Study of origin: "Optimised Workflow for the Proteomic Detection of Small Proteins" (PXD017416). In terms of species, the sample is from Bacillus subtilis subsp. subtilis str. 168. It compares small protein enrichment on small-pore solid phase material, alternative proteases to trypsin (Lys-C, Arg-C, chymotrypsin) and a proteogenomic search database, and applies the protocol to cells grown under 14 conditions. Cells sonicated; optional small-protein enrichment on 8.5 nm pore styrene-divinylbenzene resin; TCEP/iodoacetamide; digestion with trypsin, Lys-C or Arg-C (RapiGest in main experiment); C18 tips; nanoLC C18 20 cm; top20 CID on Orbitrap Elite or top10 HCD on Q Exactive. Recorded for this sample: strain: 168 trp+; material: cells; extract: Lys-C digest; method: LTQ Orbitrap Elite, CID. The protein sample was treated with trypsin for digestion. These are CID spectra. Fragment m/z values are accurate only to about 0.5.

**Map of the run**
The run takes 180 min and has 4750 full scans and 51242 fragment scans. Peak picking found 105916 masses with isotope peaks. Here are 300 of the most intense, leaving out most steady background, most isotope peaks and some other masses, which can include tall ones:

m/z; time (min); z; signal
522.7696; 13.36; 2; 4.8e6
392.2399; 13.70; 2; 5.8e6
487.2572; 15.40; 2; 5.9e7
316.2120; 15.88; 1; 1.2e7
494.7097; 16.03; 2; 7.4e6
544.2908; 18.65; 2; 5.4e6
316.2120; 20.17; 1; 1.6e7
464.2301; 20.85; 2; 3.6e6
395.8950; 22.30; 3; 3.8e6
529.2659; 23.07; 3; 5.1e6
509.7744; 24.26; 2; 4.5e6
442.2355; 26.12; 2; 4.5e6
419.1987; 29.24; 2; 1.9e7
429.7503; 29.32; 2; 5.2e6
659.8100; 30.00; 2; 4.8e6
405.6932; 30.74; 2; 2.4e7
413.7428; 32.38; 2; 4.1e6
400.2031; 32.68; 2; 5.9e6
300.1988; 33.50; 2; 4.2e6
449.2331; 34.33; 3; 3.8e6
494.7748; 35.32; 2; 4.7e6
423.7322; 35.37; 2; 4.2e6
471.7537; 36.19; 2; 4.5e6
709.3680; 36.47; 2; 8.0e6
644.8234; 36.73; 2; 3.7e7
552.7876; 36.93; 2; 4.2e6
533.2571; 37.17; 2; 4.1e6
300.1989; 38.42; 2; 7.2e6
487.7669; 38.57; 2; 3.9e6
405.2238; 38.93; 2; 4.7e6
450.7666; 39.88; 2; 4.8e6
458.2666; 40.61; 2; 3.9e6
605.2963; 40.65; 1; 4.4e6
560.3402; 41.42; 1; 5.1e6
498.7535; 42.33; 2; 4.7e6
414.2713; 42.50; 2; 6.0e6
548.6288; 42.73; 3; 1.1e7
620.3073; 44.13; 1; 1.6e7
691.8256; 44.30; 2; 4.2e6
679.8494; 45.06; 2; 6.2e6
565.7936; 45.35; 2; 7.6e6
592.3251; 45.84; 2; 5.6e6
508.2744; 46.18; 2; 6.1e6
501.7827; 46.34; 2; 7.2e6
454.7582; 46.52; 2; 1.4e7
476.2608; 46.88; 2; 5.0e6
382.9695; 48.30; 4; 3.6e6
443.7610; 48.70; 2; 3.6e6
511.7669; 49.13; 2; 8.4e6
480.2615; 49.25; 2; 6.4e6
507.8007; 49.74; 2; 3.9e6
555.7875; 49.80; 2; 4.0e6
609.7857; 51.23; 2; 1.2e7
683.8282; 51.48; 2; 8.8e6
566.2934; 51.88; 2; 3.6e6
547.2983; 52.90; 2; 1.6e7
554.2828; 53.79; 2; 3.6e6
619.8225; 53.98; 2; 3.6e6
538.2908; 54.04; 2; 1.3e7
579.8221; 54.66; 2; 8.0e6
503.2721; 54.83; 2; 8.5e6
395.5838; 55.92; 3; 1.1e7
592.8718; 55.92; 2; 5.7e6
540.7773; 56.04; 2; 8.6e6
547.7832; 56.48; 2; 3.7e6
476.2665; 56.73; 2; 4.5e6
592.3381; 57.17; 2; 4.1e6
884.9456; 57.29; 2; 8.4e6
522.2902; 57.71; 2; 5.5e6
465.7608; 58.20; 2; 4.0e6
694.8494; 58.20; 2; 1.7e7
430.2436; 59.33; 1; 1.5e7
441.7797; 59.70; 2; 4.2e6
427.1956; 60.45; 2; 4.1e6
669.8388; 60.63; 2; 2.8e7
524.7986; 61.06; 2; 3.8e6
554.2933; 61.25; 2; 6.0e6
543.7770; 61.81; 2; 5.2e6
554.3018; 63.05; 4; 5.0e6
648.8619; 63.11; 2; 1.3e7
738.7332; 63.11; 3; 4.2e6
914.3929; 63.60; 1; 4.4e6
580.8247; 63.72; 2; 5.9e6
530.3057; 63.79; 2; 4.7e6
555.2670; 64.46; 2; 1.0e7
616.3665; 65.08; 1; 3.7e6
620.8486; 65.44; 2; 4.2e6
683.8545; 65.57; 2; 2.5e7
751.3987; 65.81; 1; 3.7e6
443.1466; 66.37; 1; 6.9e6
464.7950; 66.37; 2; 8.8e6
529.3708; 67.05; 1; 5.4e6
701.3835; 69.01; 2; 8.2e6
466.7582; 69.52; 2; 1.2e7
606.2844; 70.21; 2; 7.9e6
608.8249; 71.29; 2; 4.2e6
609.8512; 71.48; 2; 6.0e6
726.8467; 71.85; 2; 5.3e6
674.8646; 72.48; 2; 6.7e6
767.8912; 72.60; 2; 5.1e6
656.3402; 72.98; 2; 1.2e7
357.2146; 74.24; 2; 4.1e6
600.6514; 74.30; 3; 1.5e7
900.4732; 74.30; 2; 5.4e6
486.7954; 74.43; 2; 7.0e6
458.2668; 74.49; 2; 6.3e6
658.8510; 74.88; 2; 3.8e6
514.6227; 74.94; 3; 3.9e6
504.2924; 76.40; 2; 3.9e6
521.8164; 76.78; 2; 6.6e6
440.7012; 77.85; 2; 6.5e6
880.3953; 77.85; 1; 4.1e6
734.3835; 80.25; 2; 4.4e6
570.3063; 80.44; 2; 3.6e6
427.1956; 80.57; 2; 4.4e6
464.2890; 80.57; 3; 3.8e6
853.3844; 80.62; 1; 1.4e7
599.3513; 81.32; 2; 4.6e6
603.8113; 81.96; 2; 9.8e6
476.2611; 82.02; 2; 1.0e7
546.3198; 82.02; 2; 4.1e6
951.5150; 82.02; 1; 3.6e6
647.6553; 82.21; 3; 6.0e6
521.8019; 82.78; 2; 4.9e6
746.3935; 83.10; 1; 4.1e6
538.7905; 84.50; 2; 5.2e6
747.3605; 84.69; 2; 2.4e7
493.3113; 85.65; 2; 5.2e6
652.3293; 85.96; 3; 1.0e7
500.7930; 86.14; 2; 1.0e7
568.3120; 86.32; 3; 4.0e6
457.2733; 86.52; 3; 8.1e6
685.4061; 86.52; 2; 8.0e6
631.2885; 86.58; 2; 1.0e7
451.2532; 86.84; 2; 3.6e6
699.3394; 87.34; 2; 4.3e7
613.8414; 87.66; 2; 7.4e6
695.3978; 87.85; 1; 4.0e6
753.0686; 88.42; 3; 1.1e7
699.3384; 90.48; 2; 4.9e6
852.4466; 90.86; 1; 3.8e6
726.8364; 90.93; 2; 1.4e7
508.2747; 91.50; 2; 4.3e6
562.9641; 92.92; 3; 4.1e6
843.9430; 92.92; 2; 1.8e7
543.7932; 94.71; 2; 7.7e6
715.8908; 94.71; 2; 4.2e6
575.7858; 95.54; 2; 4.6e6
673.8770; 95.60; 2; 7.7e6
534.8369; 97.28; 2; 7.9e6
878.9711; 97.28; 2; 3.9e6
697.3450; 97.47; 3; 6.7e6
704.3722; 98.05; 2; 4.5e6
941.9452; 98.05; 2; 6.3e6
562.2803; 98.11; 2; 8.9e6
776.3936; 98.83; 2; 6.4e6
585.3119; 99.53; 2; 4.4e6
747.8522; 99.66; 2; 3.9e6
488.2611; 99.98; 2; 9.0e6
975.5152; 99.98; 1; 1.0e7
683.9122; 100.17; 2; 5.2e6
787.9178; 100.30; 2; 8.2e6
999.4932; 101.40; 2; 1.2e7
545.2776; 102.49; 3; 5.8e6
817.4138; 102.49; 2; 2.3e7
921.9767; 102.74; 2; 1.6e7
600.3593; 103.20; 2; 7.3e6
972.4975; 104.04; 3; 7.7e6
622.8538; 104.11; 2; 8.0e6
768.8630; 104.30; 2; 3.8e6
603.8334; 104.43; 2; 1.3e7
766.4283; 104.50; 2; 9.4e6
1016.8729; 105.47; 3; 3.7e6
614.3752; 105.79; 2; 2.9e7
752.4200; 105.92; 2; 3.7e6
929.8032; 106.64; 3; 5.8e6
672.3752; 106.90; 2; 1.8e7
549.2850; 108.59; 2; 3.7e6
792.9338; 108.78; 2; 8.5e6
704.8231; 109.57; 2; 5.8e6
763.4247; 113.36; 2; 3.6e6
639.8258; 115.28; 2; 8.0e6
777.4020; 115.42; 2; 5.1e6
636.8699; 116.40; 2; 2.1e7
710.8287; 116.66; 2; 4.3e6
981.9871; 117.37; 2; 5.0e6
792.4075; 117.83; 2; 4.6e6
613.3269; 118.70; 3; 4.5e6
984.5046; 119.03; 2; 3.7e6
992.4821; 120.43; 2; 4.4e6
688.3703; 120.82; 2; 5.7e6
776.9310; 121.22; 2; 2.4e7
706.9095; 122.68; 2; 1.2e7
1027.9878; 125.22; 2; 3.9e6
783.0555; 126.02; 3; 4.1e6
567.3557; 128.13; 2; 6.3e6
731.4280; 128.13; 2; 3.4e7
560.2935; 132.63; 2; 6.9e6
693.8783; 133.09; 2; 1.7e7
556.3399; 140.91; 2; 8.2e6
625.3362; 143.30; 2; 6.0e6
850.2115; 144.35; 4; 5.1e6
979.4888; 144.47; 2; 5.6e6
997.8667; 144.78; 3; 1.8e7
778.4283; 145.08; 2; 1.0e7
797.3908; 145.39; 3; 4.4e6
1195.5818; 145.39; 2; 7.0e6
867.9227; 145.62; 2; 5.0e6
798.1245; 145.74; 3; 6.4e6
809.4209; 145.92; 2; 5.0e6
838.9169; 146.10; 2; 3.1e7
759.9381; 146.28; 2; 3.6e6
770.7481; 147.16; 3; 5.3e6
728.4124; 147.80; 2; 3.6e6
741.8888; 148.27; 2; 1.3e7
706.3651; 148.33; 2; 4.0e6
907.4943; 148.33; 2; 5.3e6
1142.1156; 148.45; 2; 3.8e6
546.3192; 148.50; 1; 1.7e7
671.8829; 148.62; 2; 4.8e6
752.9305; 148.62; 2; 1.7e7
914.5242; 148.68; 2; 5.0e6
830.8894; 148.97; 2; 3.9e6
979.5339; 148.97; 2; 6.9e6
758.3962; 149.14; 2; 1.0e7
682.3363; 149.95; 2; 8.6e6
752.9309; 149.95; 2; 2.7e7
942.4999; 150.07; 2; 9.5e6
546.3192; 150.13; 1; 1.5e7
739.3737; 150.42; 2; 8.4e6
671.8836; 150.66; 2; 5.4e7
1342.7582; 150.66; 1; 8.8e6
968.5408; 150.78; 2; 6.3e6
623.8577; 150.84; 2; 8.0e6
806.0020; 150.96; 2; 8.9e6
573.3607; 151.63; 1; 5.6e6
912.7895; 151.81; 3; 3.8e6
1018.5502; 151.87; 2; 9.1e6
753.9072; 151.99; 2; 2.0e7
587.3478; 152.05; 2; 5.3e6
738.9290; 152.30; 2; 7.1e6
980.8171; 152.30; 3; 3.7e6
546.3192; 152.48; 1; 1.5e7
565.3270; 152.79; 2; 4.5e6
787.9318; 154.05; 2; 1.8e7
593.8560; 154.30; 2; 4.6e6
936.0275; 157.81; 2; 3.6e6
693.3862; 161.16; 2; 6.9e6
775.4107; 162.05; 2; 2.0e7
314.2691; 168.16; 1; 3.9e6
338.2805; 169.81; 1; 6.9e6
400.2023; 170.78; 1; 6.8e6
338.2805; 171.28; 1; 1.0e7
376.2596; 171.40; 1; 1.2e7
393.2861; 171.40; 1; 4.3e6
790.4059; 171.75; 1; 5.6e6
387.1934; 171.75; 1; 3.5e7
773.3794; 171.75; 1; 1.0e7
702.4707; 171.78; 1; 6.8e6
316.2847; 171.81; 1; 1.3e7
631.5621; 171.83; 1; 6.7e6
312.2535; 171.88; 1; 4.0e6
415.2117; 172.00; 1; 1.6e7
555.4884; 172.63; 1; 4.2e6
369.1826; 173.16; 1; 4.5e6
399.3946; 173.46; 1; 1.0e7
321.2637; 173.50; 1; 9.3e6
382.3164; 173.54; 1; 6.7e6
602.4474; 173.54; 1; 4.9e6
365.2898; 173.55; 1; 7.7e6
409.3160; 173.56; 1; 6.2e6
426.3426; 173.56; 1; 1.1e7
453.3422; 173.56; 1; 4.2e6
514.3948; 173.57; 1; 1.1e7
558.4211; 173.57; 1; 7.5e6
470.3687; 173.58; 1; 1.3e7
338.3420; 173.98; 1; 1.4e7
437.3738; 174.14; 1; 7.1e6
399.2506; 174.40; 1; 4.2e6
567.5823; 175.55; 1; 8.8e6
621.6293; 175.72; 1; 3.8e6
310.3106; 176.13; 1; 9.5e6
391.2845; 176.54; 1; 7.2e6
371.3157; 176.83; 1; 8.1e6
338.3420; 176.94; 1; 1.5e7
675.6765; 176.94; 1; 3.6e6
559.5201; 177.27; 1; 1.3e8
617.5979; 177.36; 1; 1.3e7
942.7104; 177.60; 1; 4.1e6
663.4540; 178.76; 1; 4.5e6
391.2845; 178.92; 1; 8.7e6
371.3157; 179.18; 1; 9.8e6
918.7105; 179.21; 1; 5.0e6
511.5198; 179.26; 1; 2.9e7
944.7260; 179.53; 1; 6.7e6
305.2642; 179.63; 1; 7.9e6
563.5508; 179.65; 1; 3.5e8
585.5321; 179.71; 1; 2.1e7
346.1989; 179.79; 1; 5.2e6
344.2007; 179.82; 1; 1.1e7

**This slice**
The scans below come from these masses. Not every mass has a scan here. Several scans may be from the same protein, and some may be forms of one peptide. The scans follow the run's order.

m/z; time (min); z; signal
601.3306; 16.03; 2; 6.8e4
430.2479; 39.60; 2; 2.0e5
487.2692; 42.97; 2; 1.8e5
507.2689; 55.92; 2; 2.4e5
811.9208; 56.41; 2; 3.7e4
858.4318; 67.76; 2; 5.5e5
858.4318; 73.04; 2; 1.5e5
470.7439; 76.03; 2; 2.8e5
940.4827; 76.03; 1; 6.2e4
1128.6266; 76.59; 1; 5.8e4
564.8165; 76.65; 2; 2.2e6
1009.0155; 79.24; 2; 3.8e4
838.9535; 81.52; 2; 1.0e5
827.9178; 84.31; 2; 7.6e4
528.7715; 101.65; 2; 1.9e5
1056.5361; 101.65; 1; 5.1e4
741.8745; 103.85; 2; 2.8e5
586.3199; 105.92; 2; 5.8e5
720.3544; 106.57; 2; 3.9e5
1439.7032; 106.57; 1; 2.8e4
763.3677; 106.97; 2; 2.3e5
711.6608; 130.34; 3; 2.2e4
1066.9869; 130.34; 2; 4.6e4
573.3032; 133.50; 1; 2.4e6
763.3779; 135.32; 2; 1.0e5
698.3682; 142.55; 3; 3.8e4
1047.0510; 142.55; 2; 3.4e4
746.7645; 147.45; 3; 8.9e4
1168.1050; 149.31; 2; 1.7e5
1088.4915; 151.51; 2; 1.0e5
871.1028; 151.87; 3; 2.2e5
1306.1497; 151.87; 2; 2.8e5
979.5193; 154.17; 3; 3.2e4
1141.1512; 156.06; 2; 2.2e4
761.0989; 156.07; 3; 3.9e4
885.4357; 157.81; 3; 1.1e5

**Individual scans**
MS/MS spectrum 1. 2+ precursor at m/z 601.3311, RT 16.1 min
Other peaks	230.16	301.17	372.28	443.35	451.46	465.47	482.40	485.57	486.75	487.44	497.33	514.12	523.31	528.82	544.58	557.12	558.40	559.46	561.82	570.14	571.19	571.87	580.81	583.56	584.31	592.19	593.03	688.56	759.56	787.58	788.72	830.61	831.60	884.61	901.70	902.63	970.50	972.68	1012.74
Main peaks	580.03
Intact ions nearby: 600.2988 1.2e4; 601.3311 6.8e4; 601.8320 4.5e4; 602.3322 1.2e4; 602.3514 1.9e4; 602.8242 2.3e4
Peptide matches:
1) NDAAAAEKIK(+43.01)K 0.60
2) NDAAAAEK(+43.01)IKK 0.25
The doubt is over which residue is modified.
Ions assigned for the leading candidate: 559.46 [y4], 688.56 [y5], 759.56 [y6], 830.61 [y7], 901.70 [y8], 972.68 [y9], 486.75 [y9(2+)], 544.58 [y10(2+)], 230.16 [b2], 301.17 [b3], 443.35 [b5], 497.33 [b6-NH3], 831.60 [y7 iso1], 902.63 [y8 iso1]

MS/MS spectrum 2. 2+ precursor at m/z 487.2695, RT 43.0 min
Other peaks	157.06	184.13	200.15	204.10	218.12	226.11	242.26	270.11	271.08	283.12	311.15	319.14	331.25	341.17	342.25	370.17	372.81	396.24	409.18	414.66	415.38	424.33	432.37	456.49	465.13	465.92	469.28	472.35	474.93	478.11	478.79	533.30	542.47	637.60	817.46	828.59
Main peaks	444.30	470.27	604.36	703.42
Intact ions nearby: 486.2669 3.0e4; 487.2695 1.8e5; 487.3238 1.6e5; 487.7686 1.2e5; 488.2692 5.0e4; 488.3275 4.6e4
Peptide matches:
1) (+57.02)-VNVATIDGK 0.85
Ions assigned: 204.10 [y2], 319.14 [y3], 432.37 [y4], 533.30 [y5], 604.36 [y6], 703.42 [y7], 817.46 [y8], 409.18 [y8(2+)], 157.06 [b1], 370.17 [b3], 424.33 [b4-NH3], 478.11 [prec-H2O(2+)]

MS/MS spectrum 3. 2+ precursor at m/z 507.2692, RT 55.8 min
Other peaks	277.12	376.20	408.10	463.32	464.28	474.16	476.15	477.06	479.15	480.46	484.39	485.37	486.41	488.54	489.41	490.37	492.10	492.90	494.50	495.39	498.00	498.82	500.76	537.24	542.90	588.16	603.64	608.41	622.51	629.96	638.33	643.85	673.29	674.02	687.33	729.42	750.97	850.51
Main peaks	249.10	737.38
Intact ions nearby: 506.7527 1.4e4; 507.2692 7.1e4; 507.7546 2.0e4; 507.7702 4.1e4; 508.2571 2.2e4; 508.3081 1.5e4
Peptide matches:
1) YIVTEFNK 0.99
Ions assigned: 408.10 [y3], 537.24 [y4], 638.33 [y5], 737.38 [y6], 277.12 [b2], 376.20 [b3], 249.10 [a2], 498.00 [prec-H2O(2+)]

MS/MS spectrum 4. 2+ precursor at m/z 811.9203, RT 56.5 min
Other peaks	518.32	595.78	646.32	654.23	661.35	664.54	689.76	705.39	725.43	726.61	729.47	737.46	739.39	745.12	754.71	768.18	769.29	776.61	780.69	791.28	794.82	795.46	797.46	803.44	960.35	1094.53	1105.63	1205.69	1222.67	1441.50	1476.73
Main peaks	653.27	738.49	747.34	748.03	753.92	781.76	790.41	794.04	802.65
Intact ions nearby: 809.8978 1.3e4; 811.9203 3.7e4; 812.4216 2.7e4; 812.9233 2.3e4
Peptide matches:
1) GLMVQNK(+43.01)YQGNSIK 0.70
Ions assigned: 518.32 [y5], 646.32 [y6], 1094.53 [y9], 1222.67 [y10], 661.35 [y11(2+)], 1105.63 [b9], 1476.73 [b13], 1205.69 [y10-NH3], 797.46 [b7-NH3], 960.35 [b8-NH3], 802.65 [prec-H2O(2+)]

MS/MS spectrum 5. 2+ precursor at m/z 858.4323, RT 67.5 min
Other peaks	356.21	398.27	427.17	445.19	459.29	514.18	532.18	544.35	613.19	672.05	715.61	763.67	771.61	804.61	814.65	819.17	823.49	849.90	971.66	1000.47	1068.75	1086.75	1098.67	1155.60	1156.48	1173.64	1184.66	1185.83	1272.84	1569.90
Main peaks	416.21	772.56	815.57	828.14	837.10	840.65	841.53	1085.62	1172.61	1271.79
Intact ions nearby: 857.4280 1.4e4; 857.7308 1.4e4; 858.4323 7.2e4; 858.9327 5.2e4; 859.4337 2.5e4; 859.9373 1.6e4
Peptide matches:
1) (+43.01)-ENSASVNLSNLKPGDK 0.90
Ions assigned: 416.21 [y4], 544.35 [y5], 771.61 [y7], 971.66 [y9], 1085.62 [y10], 1184.66 [y11], 1271.79 [y12], 672.05 [y13(2+)], 715.61 [y14(2+)], 772.56 [y15(2+)], 445.19 [b4], 532.18 [b5], 1172.61 [b11], 1569.90 [b15], 398.27 [y4-H2O], 841.53 [y8-NH3], 763.67 [y15-H2O(2+)], 356.21 [b3-H2O], 427.17 [b4-H2O], 514.18 [b5-H2O], 613.19 [b6-H2O], 1155.60 [b11-NH3], 1086.75 [y10 iso1], 1156.48 [b11-NH3 iso1], 1173.64 [b11 iso1], 1185.83 [y11 iso1], 1272.84 [y12 iso1]

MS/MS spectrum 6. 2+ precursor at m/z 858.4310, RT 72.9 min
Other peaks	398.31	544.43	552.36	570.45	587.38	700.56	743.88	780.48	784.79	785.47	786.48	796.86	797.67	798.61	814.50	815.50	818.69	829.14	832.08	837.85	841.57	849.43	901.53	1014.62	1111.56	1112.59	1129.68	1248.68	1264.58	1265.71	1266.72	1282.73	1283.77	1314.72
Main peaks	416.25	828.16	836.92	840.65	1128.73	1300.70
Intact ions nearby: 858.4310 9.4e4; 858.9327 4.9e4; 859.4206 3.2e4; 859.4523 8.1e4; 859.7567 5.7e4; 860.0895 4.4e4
Peptide matches:
1) ENSASVNLSNLK(+43.01)PGDK 0.90
Ions assigned: 416.25 [y4], 587.38 [y5], 700.56 [y6], 814.50 [y7], 901.53 [y8], 1014.62 [y9], 1128.73 [y10], 1314.72 [y12], 815.50 [b8], 1300.70 [b12], 398.31 [y4-H2O], 1111.56 [b11-H2O], 1282.73 [b12-H2O], 849.43 [prec-H2O(2+)], 1283.77 [b12-H2O iso1]

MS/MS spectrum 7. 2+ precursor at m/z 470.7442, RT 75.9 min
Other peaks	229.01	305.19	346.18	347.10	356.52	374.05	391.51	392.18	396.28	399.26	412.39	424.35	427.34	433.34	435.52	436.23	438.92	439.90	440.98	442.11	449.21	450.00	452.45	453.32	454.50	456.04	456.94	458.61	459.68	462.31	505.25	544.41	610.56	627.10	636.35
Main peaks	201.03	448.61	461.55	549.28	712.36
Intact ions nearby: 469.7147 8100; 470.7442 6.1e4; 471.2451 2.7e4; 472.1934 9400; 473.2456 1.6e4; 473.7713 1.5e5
Peptide matches:
1) DLYLMSAK 0.99
Ions assigned: 305.19 [y3], 436.23 [y4], 549.28 [y5], 712.36 [y6], 229.01 [b2], 392.18 [b3], 505.25 [b4], 636.35 [b5], 201.03 [a2 or y2-NH3], 461.55 [prec-H2O(2+)]

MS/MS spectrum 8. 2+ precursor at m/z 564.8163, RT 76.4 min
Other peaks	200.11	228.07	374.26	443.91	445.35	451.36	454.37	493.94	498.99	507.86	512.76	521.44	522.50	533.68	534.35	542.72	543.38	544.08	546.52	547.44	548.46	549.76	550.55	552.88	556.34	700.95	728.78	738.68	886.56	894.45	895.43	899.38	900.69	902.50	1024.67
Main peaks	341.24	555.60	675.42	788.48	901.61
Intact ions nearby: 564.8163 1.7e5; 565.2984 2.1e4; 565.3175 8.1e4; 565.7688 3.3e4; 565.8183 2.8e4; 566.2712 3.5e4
Peptide matches:
1) NIILDDANLK 0.99
Ions assigned: 374.26 [y3], 445.35 [y4], 675.42 [y6], 788.48 [y7], 901.61 [y8], 451.36 [y8(2+)], 507.86 [y9(2+)], 228.07 [b2], 341.24 [b3], 454.37 [b4], 543.38 [y5-NH3], 200.11 [a2], 555.60 [prec-H2O(2+)], 902.50 [y8 iso1]

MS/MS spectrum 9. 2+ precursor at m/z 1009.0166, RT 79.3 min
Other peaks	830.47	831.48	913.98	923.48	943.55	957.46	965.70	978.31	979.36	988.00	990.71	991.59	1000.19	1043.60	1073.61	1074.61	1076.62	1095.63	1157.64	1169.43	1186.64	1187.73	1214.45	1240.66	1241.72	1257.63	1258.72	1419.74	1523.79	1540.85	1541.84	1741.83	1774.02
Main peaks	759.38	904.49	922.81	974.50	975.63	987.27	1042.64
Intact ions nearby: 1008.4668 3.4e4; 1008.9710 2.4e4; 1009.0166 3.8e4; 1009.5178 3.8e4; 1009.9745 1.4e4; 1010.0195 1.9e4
Peptide matches:
1) VNVATIDGK(+43.01)TAPEYDGVPK 0.25
2) (+43.01)-VNVATIDGKTAPEYDGVPK 0.15
The doubt is over which residue is modified.
Ions assigned for the leading candidate: 904.49 [y8], 1076.62 [y10], 1419.74 [y13], 1042.64 [b10], 1774.02 [b17], 957.46 [y9-H2O], 923.48 [b9-H2O], 1095.63 [b11-H2O], 1000.19 [prec-H2O(2+)], 1043.60 [b10 iso1]

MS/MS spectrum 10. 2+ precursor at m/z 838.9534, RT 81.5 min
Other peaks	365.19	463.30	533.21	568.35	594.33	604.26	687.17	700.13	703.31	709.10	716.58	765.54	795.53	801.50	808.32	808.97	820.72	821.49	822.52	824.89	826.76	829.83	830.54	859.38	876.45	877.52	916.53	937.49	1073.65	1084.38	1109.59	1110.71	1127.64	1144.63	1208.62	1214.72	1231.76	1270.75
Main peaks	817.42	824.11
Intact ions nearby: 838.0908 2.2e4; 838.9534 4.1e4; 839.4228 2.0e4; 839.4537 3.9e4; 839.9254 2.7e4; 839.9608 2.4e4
Compared with scan 2, the neutral mass is about 703.37 Da heavier. Shared peaks include that scan's y6, y7 and y8. Shifted by that mass: that scan's b3 to 1073.65 (b10 here).
Peptide matches:
1) FLNASGK(+43.01)VNVATIDGK 0.85
Ions assigned: 604.26 [y6], 703.31 [y7], 817.42 [y8], 916.53 [y9], 1231.76 [y12], 709.10 [y14(2+)], 765.54 [y15(2+)], 1073.65 [b10], 1214.72 [y12-NH3], 533.21 [b5 or y5], 1144.63 [y11 or b11]

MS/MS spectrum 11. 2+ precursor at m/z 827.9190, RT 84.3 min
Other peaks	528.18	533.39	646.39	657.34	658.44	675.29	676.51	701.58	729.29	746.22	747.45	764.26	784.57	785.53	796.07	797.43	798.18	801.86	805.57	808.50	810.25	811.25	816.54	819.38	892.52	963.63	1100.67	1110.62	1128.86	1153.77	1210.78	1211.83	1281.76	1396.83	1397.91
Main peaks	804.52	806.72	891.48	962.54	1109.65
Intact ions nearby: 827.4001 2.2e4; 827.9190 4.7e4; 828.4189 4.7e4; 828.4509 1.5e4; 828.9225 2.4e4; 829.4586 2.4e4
Peptide matches:
1) SK(+43.01)DATFASGTLDLSAK 0.75
2) (+43.01)-SKDATFASGTLDLSAK 0.10
The doubt is over which residue is modified.
Ions assigned for the leading candidate: 533.39 [y5], 646.39 [y6], 747.45 [y7], 804.52 [y8], 891.48 [y9], 962.54 [y10], 1109.65 [y11], 1210.78 [y12], 1281.76 [y13], 1396.83 [y14], 784.57 [y15(2+)], 528.18 [b5-H2O], 675.29 [b6-H2O], 805.57 [y8 iso1], 892.52 [y9 iso1], 963.63 [y10 iso1], 1110.62 [y11 iso1], 1211.83 [y12 iso1], 1397.91 [y14 iso1]

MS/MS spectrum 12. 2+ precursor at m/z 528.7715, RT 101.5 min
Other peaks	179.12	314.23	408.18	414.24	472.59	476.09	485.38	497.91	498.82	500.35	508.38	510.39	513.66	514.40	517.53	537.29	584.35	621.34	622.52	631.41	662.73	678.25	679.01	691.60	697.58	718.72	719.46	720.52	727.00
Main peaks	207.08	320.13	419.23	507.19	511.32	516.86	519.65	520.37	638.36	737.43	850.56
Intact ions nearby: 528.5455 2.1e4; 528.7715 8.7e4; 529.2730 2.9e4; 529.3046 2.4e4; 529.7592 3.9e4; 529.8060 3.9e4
Relative to scan 3, the neutral mass is about 43.00 Da heavier. Recurring here: that scan's y3, y4, y5 and y6. Moved by the same mass: scan 3's b2 to 320.13, b3 to 419.23.
Peptide matches:
1) (+43.01)-YIVTEFNK 0.90
Ions assigned: 408.18 [y3], 537.29 [y4], 638.36 [y5], 737.43 [y6], 850.56 [y7], 207.08 [b1], 320.13 [b2], 419.23 [b3], 631.41 [b5-H2O], 179.12 [a1], 621.34 [y5-NH3 or a5], 519.65 [prec-H2O(2+)]

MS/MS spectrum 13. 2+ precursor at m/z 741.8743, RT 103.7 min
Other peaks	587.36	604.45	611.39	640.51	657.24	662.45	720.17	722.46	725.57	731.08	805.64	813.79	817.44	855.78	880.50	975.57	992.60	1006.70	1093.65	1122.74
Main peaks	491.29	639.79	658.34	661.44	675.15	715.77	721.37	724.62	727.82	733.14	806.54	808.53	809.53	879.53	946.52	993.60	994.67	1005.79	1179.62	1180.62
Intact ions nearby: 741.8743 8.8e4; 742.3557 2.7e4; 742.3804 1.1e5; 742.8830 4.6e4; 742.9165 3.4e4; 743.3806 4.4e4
Peptide matches:
1) FGVGENAFGINVMK 0.99
Ions assigned: 491.29 [y4], 604.45 [y5], 661.44 [y6], 808.53 [y7], 879.53 [y8], 993.60 [y9], 1122.74 [y10], 1179.62 [y11], 639.79 [y12(2+)], 992.60 [b10], 658.34 [b7-NH3], 975.57 [b10-NH3], 587.36 [b6-NH3 or y5-NH3], 733.14 [prec-H2O(2+)], 662.45 [y6 iso1], 809.53 [y7 iso1], 880.50 [y8 iso1], 994.67 [y9 iso1], 1180.62 [y11 iso1]

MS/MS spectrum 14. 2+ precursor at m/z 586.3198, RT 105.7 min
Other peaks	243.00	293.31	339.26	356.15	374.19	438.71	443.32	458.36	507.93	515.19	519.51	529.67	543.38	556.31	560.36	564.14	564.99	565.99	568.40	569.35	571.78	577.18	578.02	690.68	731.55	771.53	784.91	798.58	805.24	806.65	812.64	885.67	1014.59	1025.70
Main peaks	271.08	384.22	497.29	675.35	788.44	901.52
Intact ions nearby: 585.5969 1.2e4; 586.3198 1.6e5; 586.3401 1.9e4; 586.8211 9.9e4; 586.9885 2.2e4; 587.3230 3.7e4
Compared with scan 8, the neutral mass is about 43.01 Da heavier. The peaks in common include that scan's y3, y6, y7, y8 and y9(2+). Moved by the same mass: that scan's b2 to 271.08, b3 to 384.22, b4 to 497.29.
Peptide matches:
1) (+43.01)-NIILDDANLK 0.85
Ions assigned: 374.19 [y3], 560.36 [y5], 675.35 [y6], 788.44 [y7], 901.52 [y8], 1014.59 [y9], 507.93 [y9(2+)], 271.08 [b2], 384.22 [b3], 497.29 [b4], 798.58 [b7], 1025.70 [b9], 543.38 [y5-NH3], 577.18 [prec-H2O(2+)]

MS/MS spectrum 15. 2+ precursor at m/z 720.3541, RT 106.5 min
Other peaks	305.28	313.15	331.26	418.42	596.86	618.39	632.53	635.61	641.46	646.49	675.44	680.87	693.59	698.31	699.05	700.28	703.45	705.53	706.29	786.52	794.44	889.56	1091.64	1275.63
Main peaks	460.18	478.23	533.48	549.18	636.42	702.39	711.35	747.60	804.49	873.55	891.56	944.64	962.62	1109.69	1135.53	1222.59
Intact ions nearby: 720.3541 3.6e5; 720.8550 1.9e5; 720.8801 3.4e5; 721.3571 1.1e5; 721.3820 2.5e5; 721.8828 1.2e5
Peptide matches:
1) (+43.01)-DATFASGTLDLSAK 0.90
Ions assigned: 305.28 [y3], 418.42 [y4], 533.48 [y5], 646.49 [y6], 747.60 [y7], 804.49 [y8], 891.56 [y9], 962.62 [y10], 1109.69 [y11], 641.46 [y13(2+)], 331.26 [b3], 478.23 [b4], 549.18 [b5], 636.42 [b6], 693.59 [b7], 794.44 [b8], 1135.53 [b11], 1222.59 [b12], 786.52 [y8-H2O], 944.64 [y10-H2O], 1091.64 [y11-H2O], 632.53 [y13-H2O(2+)], 313.15 [b3-H2O], 460.18 [b4-H2O], 618.39 [b6-H2O], 675.44 [b7-H2O], 889.56 [b9-H2O], 1275.63 [b13-H2O], 711.35 [prec-H2O(2+)]

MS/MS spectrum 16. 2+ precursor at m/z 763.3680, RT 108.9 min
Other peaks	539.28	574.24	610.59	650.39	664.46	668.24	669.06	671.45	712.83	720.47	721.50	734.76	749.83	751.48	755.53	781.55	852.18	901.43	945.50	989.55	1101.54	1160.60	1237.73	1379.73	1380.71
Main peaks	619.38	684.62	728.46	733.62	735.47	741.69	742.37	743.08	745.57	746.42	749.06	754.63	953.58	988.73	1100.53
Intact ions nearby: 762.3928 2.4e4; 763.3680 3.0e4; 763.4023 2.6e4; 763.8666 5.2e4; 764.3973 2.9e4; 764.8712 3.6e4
Peptide matches: unassigned

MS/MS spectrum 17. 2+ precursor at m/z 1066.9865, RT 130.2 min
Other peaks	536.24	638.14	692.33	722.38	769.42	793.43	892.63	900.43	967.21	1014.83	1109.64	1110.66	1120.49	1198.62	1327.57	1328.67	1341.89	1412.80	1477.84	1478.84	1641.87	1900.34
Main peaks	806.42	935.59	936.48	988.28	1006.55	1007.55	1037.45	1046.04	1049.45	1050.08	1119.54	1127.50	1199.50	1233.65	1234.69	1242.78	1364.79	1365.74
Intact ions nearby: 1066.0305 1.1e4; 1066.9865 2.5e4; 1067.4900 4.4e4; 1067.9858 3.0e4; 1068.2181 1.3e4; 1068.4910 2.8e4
Peptide matches:
1) EAYEYIMNLAENETDLSK 0.99
Ions assigned: 692.33 [y6], 806.42 [y7], 935.59 [y8], 1006.55 [y9], 1119.54 [y10], 1233.65 [y11], 1364.79 [y12], 1477.84 [y13], 967.21 [y16(2+)], 769.42 [b6], 900.43 [b7], 1127.50 [b9], 1198.62 [b10], 1327.57 [b11], 638.14 [b5-H2O], 1109.64 [b9-H2O], 936.48 [y8 iso1], 1007.55 [y9 iso1], 1110.66 [b9-H2O iso1], 1120.49 [y10 iso1], 1328.67 [b11 iso1], 1365.74 [y12 iso1], 1478.84 [y13 iso1]

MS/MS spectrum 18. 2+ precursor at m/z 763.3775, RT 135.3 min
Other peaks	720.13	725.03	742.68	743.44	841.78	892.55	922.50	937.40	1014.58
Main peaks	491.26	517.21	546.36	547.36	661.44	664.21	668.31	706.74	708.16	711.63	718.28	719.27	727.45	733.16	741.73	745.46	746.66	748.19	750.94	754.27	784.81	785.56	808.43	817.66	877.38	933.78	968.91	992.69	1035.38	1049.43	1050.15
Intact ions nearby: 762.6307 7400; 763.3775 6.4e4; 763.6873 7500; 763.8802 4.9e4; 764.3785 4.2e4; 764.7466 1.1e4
Peptide matches:
1) (+43.01)-FGVGENAFGINVMK 0.40
Ions assigned: 491.26 [y4], 661.44 [y6], 808.43 [y7], 668.31 [y13(2+)], 718.28 [b7], 922.50 [b9], 1035.38 [b10], 754.27 [prec-H2O(2+)]

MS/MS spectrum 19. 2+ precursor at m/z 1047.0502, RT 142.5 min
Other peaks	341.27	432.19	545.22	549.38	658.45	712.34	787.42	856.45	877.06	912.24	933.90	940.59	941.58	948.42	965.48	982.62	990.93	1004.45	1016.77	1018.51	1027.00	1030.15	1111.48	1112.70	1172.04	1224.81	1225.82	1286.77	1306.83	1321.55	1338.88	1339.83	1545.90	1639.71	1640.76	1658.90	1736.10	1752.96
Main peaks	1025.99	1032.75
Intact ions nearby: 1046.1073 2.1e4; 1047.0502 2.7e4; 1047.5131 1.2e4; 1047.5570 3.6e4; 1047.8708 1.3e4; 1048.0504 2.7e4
Relative to scan 8, the neutral mass is about 964.47 Da heavier. Recurring here: that scan's b3. Moved by the same mass: scan 8's y3 to 1338.88 (y11 here), y7 to 1752.96 (y15 here).
Peptide matches:
1) NIILDDANLK(+43.01)DLYLMSAK 0.90
Ions assigned: 549.38 [y5], 712.34 [y6], 940.59 [y8], 1111.48 [y9], 1224.81 [y10], 1338.88 [y11], 1752.96 [y15], 877.06 [y15(2+)], 341.27 [b3], 982.62 [b9], 965.48 [b9-NH3], 941.58 [y8 iso1], 1225.82 [y10 iso1]

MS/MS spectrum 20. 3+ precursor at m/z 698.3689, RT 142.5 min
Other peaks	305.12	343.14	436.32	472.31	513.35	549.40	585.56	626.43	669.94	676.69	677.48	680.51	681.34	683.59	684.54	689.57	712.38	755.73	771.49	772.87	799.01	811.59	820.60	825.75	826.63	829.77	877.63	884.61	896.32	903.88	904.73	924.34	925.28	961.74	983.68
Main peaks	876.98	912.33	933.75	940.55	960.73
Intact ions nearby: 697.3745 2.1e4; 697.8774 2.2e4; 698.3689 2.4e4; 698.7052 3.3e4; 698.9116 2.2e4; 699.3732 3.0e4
Same neutral mass as scan 19, at another charge and at about the same time. The peaks in common include that scan's y5, y6, y8 and y15(2+).
Peptide matches:
1) NIILDDANLK(+43.01)DLYLMSAK 0.65
Ions assigned: 305.12 [y3], 436.32 [y4], 549.40 [y5], 712.38 [y6], 825.75 [y7], 940.55 [y8], 669.94 [y11(2+)], 876.98 [y15(2+)], 933.75 [y16(2+)], 684.54 [b6], 755.73 [b7], 772.87 [b13(2+)], 829.77 [b14(2+)], 820.60 [y14(2+) or b14-H2O(2+)], 826.63 [y7 iso1]

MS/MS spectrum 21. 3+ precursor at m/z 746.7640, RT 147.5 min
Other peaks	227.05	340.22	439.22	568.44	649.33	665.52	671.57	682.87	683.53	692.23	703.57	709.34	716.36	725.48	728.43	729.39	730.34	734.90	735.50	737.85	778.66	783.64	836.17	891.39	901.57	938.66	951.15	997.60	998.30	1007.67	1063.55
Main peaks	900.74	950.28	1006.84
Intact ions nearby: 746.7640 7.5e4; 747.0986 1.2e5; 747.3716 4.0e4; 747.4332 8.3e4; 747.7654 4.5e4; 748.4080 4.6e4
Peptide matches:
1) LIIVEDSPLLMRLLQDELK 0.90
Ions assigned: 778.66 [y13(2+)], 836.17 [y14(2+)], 900.74 [y15(2+)], 950.28 [y16(2+)], 1006.84 [y17(2+)], 671.57 [y17(3+)], 227.05 [b2], 340.22 [b3]

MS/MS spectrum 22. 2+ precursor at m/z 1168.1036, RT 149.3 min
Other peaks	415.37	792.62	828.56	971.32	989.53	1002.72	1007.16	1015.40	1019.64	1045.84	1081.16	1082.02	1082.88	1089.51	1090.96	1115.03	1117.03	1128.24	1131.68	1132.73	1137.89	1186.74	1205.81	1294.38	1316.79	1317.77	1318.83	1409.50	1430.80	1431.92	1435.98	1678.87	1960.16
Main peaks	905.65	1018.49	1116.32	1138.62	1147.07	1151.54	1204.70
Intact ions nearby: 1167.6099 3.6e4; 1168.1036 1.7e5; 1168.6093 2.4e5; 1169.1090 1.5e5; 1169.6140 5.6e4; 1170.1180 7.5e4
Peptide matches:
1) (+43.01)-SLQQYEILLDSGTNELEIVK 0.40
Ions assigned: 1002.72 [y9], 1089.51 [y10], 1204.70 [y11], 1430.80 [y13], 792.62 [b6], 905.65 [b7], 1018.49 [b8], 1131.68 [b9], 1186.74 [y11-H2O], 1316.79 [b11-NH3], 1960.16 [b17-NH3], 1019.64 [b8 iso1], 1205.81 [y11 iso1]

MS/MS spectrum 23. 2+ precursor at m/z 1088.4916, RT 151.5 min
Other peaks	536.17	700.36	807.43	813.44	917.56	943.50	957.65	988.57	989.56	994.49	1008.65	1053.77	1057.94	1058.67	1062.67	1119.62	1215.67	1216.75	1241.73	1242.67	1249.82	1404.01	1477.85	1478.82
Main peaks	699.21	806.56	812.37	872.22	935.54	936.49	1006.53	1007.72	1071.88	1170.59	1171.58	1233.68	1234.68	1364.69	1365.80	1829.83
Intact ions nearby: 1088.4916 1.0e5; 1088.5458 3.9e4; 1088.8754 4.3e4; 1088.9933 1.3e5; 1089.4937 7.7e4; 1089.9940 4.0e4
Relative to scan 17, the neutral mass is about 43.01 Da heavier. The peaks in common include that scan's y7, y8, y9, y10, y11, y12 and y13. Moved by the same mass: that scan's b6 to 812.37, b7 to 943.50, b9 to 1170.59, b10 to 1241.73.
Peptide matches:
1) (+43.01)-EAYEYIMNLAENETDLSK 0.90
Ions assigned: 806.56 [y7], 935.54 [y8], 1006.53 [y9], 1119.62 [y10], 1233.68 [y11], 1364.69 [y12], 1477.85 [y13], 536.17 [b4], 699.21 [b5], 812.37 [b6], 943.50 [b7], 1170.59 [b9], 1241.73 [b10], 1829.83 [b15], 917.56 [y8-H2O], 988.57 [y9-H2O], 1215.67 [y11-H2O], 700.36 [b5 iso1], 807.43 [y7 iso1], 813.44 [b6 iso1], 936.49 [y8 iso1], 1007.72 [y9 iso1], 1171.58 [b9 iso1], 1234.68 [y11 iso1], 1365.80 [y12 iso1], 1478.82 [y13 iso1]

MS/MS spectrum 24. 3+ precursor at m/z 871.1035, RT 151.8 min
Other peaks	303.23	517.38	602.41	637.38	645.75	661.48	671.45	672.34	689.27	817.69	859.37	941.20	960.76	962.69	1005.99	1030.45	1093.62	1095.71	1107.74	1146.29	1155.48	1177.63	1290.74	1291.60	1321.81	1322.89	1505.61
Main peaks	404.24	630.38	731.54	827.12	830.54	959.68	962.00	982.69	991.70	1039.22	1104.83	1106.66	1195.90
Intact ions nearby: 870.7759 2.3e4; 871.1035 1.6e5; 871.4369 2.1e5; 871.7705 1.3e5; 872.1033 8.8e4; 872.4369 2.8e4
Peptide matches:
1) ANGGSNTSPEDFLSQFEVTLLTVGK 0.99
Ions assigned: 303.23 [y3], 404.24 [y4], 517.38 [y5], 630.38 [y6], 731.54 [y7], 830.54 [y8], 959.68 [y9], 1106.66 [y10], 1321.81 [y12], 661.48 [y12(2+)], 962.00 [y17(2+)], 1005.99 [y18(2+)], 602.41 [b7], 1030.45 [b11], 1177.63 [b12], 1290.74 [b13], 645.75 [b13(2+)], 1505.61 [b15], 827.12 [b16(2+)], 941.20 [b18(2+)], 991.70 [b19(2+)], 1104.83 [b21(2+)], 1155.48 [b22(2+)], 671.45 [b8-H2O], 982.69 [b19-H2O(2+)], 1039.22 [b20-H2O(2+)], 1095.71 [b21-H2O(2+)], 1146.29 [b22-H2O(2+)], 1195.90 [b23-H2O(2+)], 689.27 [b8 or b14(2+)], 960.76 [y9 iso1], 1107.74 [y10 iso1], 1291.60 [b13 iso1], 1322.89 [y12 iso1]

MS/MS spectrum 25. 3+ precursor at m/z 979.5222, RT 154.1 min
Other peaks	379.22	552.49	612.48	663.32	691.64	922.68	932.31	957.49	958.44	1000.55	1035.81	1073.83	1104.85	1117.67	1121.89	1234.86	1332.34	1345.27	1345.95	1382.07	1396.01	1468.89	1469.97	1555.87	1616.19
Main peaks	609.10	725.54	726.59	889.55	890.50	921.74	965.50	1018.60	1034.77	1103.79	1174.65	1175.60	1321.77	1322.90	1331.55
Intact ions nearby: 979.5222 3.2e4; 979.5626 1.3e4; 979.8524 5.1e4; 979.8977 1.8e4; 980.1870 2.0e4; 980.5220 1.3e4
Peptide matches:
1) (+43.01)-LRGEILPVISLFSFFGVEPEGSKDEK 0.80
Ions assigned: 663.32 [y6], 889.55 [y8], 1018.60 [y9], 1117.67 [y10], 1174.65 [y11], 1321.77 [y12], 1555.87 [y14], 612.48 [b5], 725.54 [b6], 921.74 [b8], 1034.77 [b9], 1121.89 [b10], 1234.86 [b11], 691.64 [b12(2+)], 1616.19 [b14], 1331.55 [b24(2+)], 1396.01 [b25(2+)], 1000.55 [y9-H2O], 1103.79 [b10-H2O], 1382.07 [b12 or y25-H2O(2+)], 1468.89 [y13 or b13], 726.59 [b6 iso1], 890.50 [y8 iso1], 922.68 [b8 iso1], 1035.81 [b9 iso1], 1104.85 [b10-H2O iso1], 1175.60 [y11 iso1]

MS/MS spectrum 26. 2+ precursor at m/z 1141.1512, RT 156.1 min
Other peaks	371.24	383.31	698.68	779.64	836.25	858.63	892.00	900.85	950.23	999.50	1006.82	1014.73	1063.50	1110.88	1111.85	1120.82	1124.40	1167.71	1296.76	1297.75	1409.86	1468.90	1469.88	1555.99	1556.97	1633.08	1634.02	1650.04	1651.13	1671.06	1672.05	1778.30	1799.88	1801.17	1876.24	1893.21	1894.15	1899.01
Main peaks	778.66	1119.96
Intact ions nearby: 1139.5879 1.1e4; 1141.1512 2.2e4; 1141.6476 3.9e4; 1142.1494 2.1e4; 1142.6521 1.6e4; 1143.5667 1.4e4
Relative to scan 21, this peptide measures about 43.02 Da heavier. Recurring here: scan 21's y13(2+), y14(2+), y15(2+), y16(2+) and y17(2+). Moved by the same mass: that scan's b3 to 383.31.
Peptide matches:
1) (+43.01)-LIIVEDSPLLMRLLQDELK 0.85
Ions assigned: 858.63 [y7], 1014.73 [y8], 1468.90 [y12], 1555.99 [y13], 778.66 [y13(2+)], 1671.06 [y14], 836.25 [y14(2+)], 900.85 [y15(2+)], 1899.01 [y16], 950.23 [y16(2+)], 1006.82 [y17(2+)], 1063.50 [y18(2+)], 383.31 [b3], 1650.04 [b14], 1778.30 [b15], 1893.21 [b16], 371.24 [y3-H2O], 1633.08 [b14-NH3], 1876.24 [b16-NH3], 1469.88 [y12 iso1], 1556.97 [y13 iso1], 1634.02 [b14-NH3 iso1], 1651.13 [b14 iso1], 1672.05 [y14 iso1], 1894.15 [b16 iso1]

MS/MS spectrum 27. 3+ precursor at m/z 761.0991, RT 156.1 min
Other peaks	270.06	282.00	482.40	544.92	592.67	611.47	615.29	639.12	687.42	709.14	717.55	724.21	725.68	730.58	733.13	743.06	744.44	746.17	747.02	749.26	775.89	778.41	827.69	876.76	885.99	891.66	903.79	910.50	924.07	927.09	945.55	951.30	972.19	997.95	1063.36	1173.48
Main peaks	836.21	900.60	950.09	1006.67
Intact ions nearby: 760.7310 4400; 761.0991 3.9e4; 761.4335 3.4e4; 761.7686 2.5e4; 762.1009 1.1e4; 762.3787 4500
Peptide matches:
1) (+43.01)-LIIVEDSPLLMRLLQDELK 0.30
Ions assigned: 778.41 [y13(2+)], 836.21 [y14(2+)], 900.60 [y15(2+)], 950.09 [y16(2+)], 1006.67 [y17(2+)], 1063.36 [y18(2+)], 709.14 [y18(3+)], 270.06 [b2], 482.40 [b4], 611.47 [b5], 910.50 [b8], 615.29 [y5-NH3], 891.66 [y15-H2O(2+)]

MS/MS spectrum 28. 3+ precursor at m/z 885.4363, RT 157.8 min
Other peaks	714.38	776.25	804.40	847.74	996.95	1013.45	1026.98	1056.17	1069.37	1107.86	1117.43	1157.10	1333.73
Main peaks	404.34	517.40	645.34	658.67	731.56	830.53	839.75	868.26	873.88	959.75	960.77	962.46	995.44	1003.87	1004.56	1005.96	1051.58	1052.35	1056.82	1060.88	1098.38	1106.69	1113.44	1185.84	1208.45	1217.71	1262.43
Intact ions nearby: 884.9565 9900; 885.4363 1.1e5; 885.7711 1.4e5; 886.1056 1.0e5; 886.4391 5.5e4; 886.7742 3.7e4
Peptide matches:
1) (+43.01)-ANGGSNTSPEDFLSQFEVTLLTVGK 0.35
Ions assigned: 404.34 [y4], 517.40 [y5], 731.56 [y7], 830.53 [y8], 959.75 [y9], 1106.69 [y10], 1005.96 [y18(2+)], 1056.17 [y19(2+)], 1113.44 [y20(2+)], 645.34 [b7], 1333.73 [b13], 1069.37 [b20(2+)], 714.38 [b8-H2O], 962.46 [b18(2+) or y17(2+)], 960.77 [y9 iso1], 1107.86 [y10 iso1]

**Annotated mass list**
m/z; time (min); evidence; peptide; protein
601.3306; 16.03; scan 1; NDAAAAEKIK(+43.01)K (site uncertain); tasA
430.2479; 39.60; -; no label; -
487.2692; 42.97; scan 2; (+57.02)-VNVATIDGK; tasA
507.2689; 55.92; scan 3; YIVTEFNK; cheV
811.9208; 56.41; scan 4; GLMVQNK(+43.01)YQGNSIK (uncertain); tasA, if the peptide is right
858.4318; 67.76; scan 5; (+43.01)-ENSASVNLSNLKPGDK; tasA
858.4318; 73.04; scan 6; ENSASVNLSNLK(+43.01)PGDK; tasA
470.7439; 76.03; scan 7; DLYLMSAK; tasA
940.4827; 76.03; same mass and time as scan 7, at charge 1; DLYLMSAK; tasA
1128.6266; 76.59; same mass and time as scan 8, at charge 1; NIILDDANLK; tasA
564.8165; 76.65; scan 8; NIILDDANLK; tasA
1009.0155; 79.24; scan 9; VNVATIDGK(+43.01)TAPEYDGVPK (only a guess); tasA, if the peptide is right
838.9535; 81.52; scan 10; FLNASGK(+43.01)VNVATIDGK; tasA
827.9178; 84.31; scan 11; SK(+43.01)DATFASGTLDLSAK (site uncertain); tasA
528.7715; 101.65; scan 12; (+43.01)-YIVTEFNK; cheV
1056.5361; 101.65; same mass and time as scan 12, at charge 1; (+43.01)-YIVTEFNK; cheV
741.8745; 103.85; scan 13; FGVGENAFGINVMK; cheV
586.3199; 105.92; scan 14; (+43.01)-NIILDDANLK; tasA
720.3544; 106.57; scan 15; (+43.01)-DATFASGTLDLSAK; tasA
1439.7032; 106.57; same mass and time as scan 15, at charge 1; (+43.01)-DATFASGTLDLSAK; tasA
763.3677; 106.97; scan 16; no label; -
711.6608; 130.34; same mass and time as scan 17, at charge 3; EAYEYIMNLAENETDLSK; cheV
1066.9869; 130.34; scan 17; EAYEYIMNLAENETDLSK; cheV
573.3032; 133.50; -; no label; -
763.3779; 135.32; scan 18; (+43.01)-FGVGENAFGINVMK (only a guess); cheV, if the peptide is right
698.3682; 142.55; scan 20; NIILDDANLK(+43.01)DLYLMSAK (uncertain); tasA, if the peptide is right
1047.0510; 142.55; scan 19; NIILDDANLK(+43.01)DLYLMSAK; tasA
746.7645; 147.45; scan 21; LIIVEDSPLLMRLLQDELK; cheV
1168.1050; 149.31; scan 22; (+43.01)-SLQQYEILLDSGTNELEIVK (only a guess); cheV, if the peptide is right
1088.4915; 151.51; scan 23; (+43.01)-EAYEYIMNLAENETDLSK; cheV
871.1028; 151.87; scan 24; ANGGSNTSPEDFLSQFEVTLLTVGK; tasA
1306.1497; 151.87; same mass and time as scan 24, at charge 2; ANGGSNTSPEDFLSQFEVTLLTVGK; tasA
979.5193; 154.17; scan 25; (+43.01)-LRGEILPVISLFSFFGVEPEGSKDEK (uncertain); cheV, if the peptide is right
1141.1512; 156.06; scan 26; (+43.01)-LIIVEDSPLLMRLLQDELK; cheV
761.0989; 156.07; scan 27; (+43.01)-LIIVEDSPLLMRLLQDELK (only a guess); cheV, if the peptide is right
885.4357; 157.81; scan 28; (+43.01)-ANGGSNTSPEDFLSQFEVTLLTVGK (only a guess); tasA, if the peptide is right

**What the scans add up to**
- Scans 1, 2, 5, 6, 7, 8, 10, 11, 14, 15, 19 and 24: 10 peptides of Major biofilm matrix component (tasA, P54507). These scans cover residues 34-65, 94-118, 127-155 and 161-176 of its 261 residues. Scans 4, 9, 20 and 28 may belong here too.
- Scans 3, 12, 13, 17, 21, 23 and 26: 4 peptides of Chemotaxis protein CheV (cheV, P37599). These scans cover residues 22-35, 87-94, 177-195 and 210-227 of its 303 residues. Scans 18, 22, 25 and 27 may belong here too.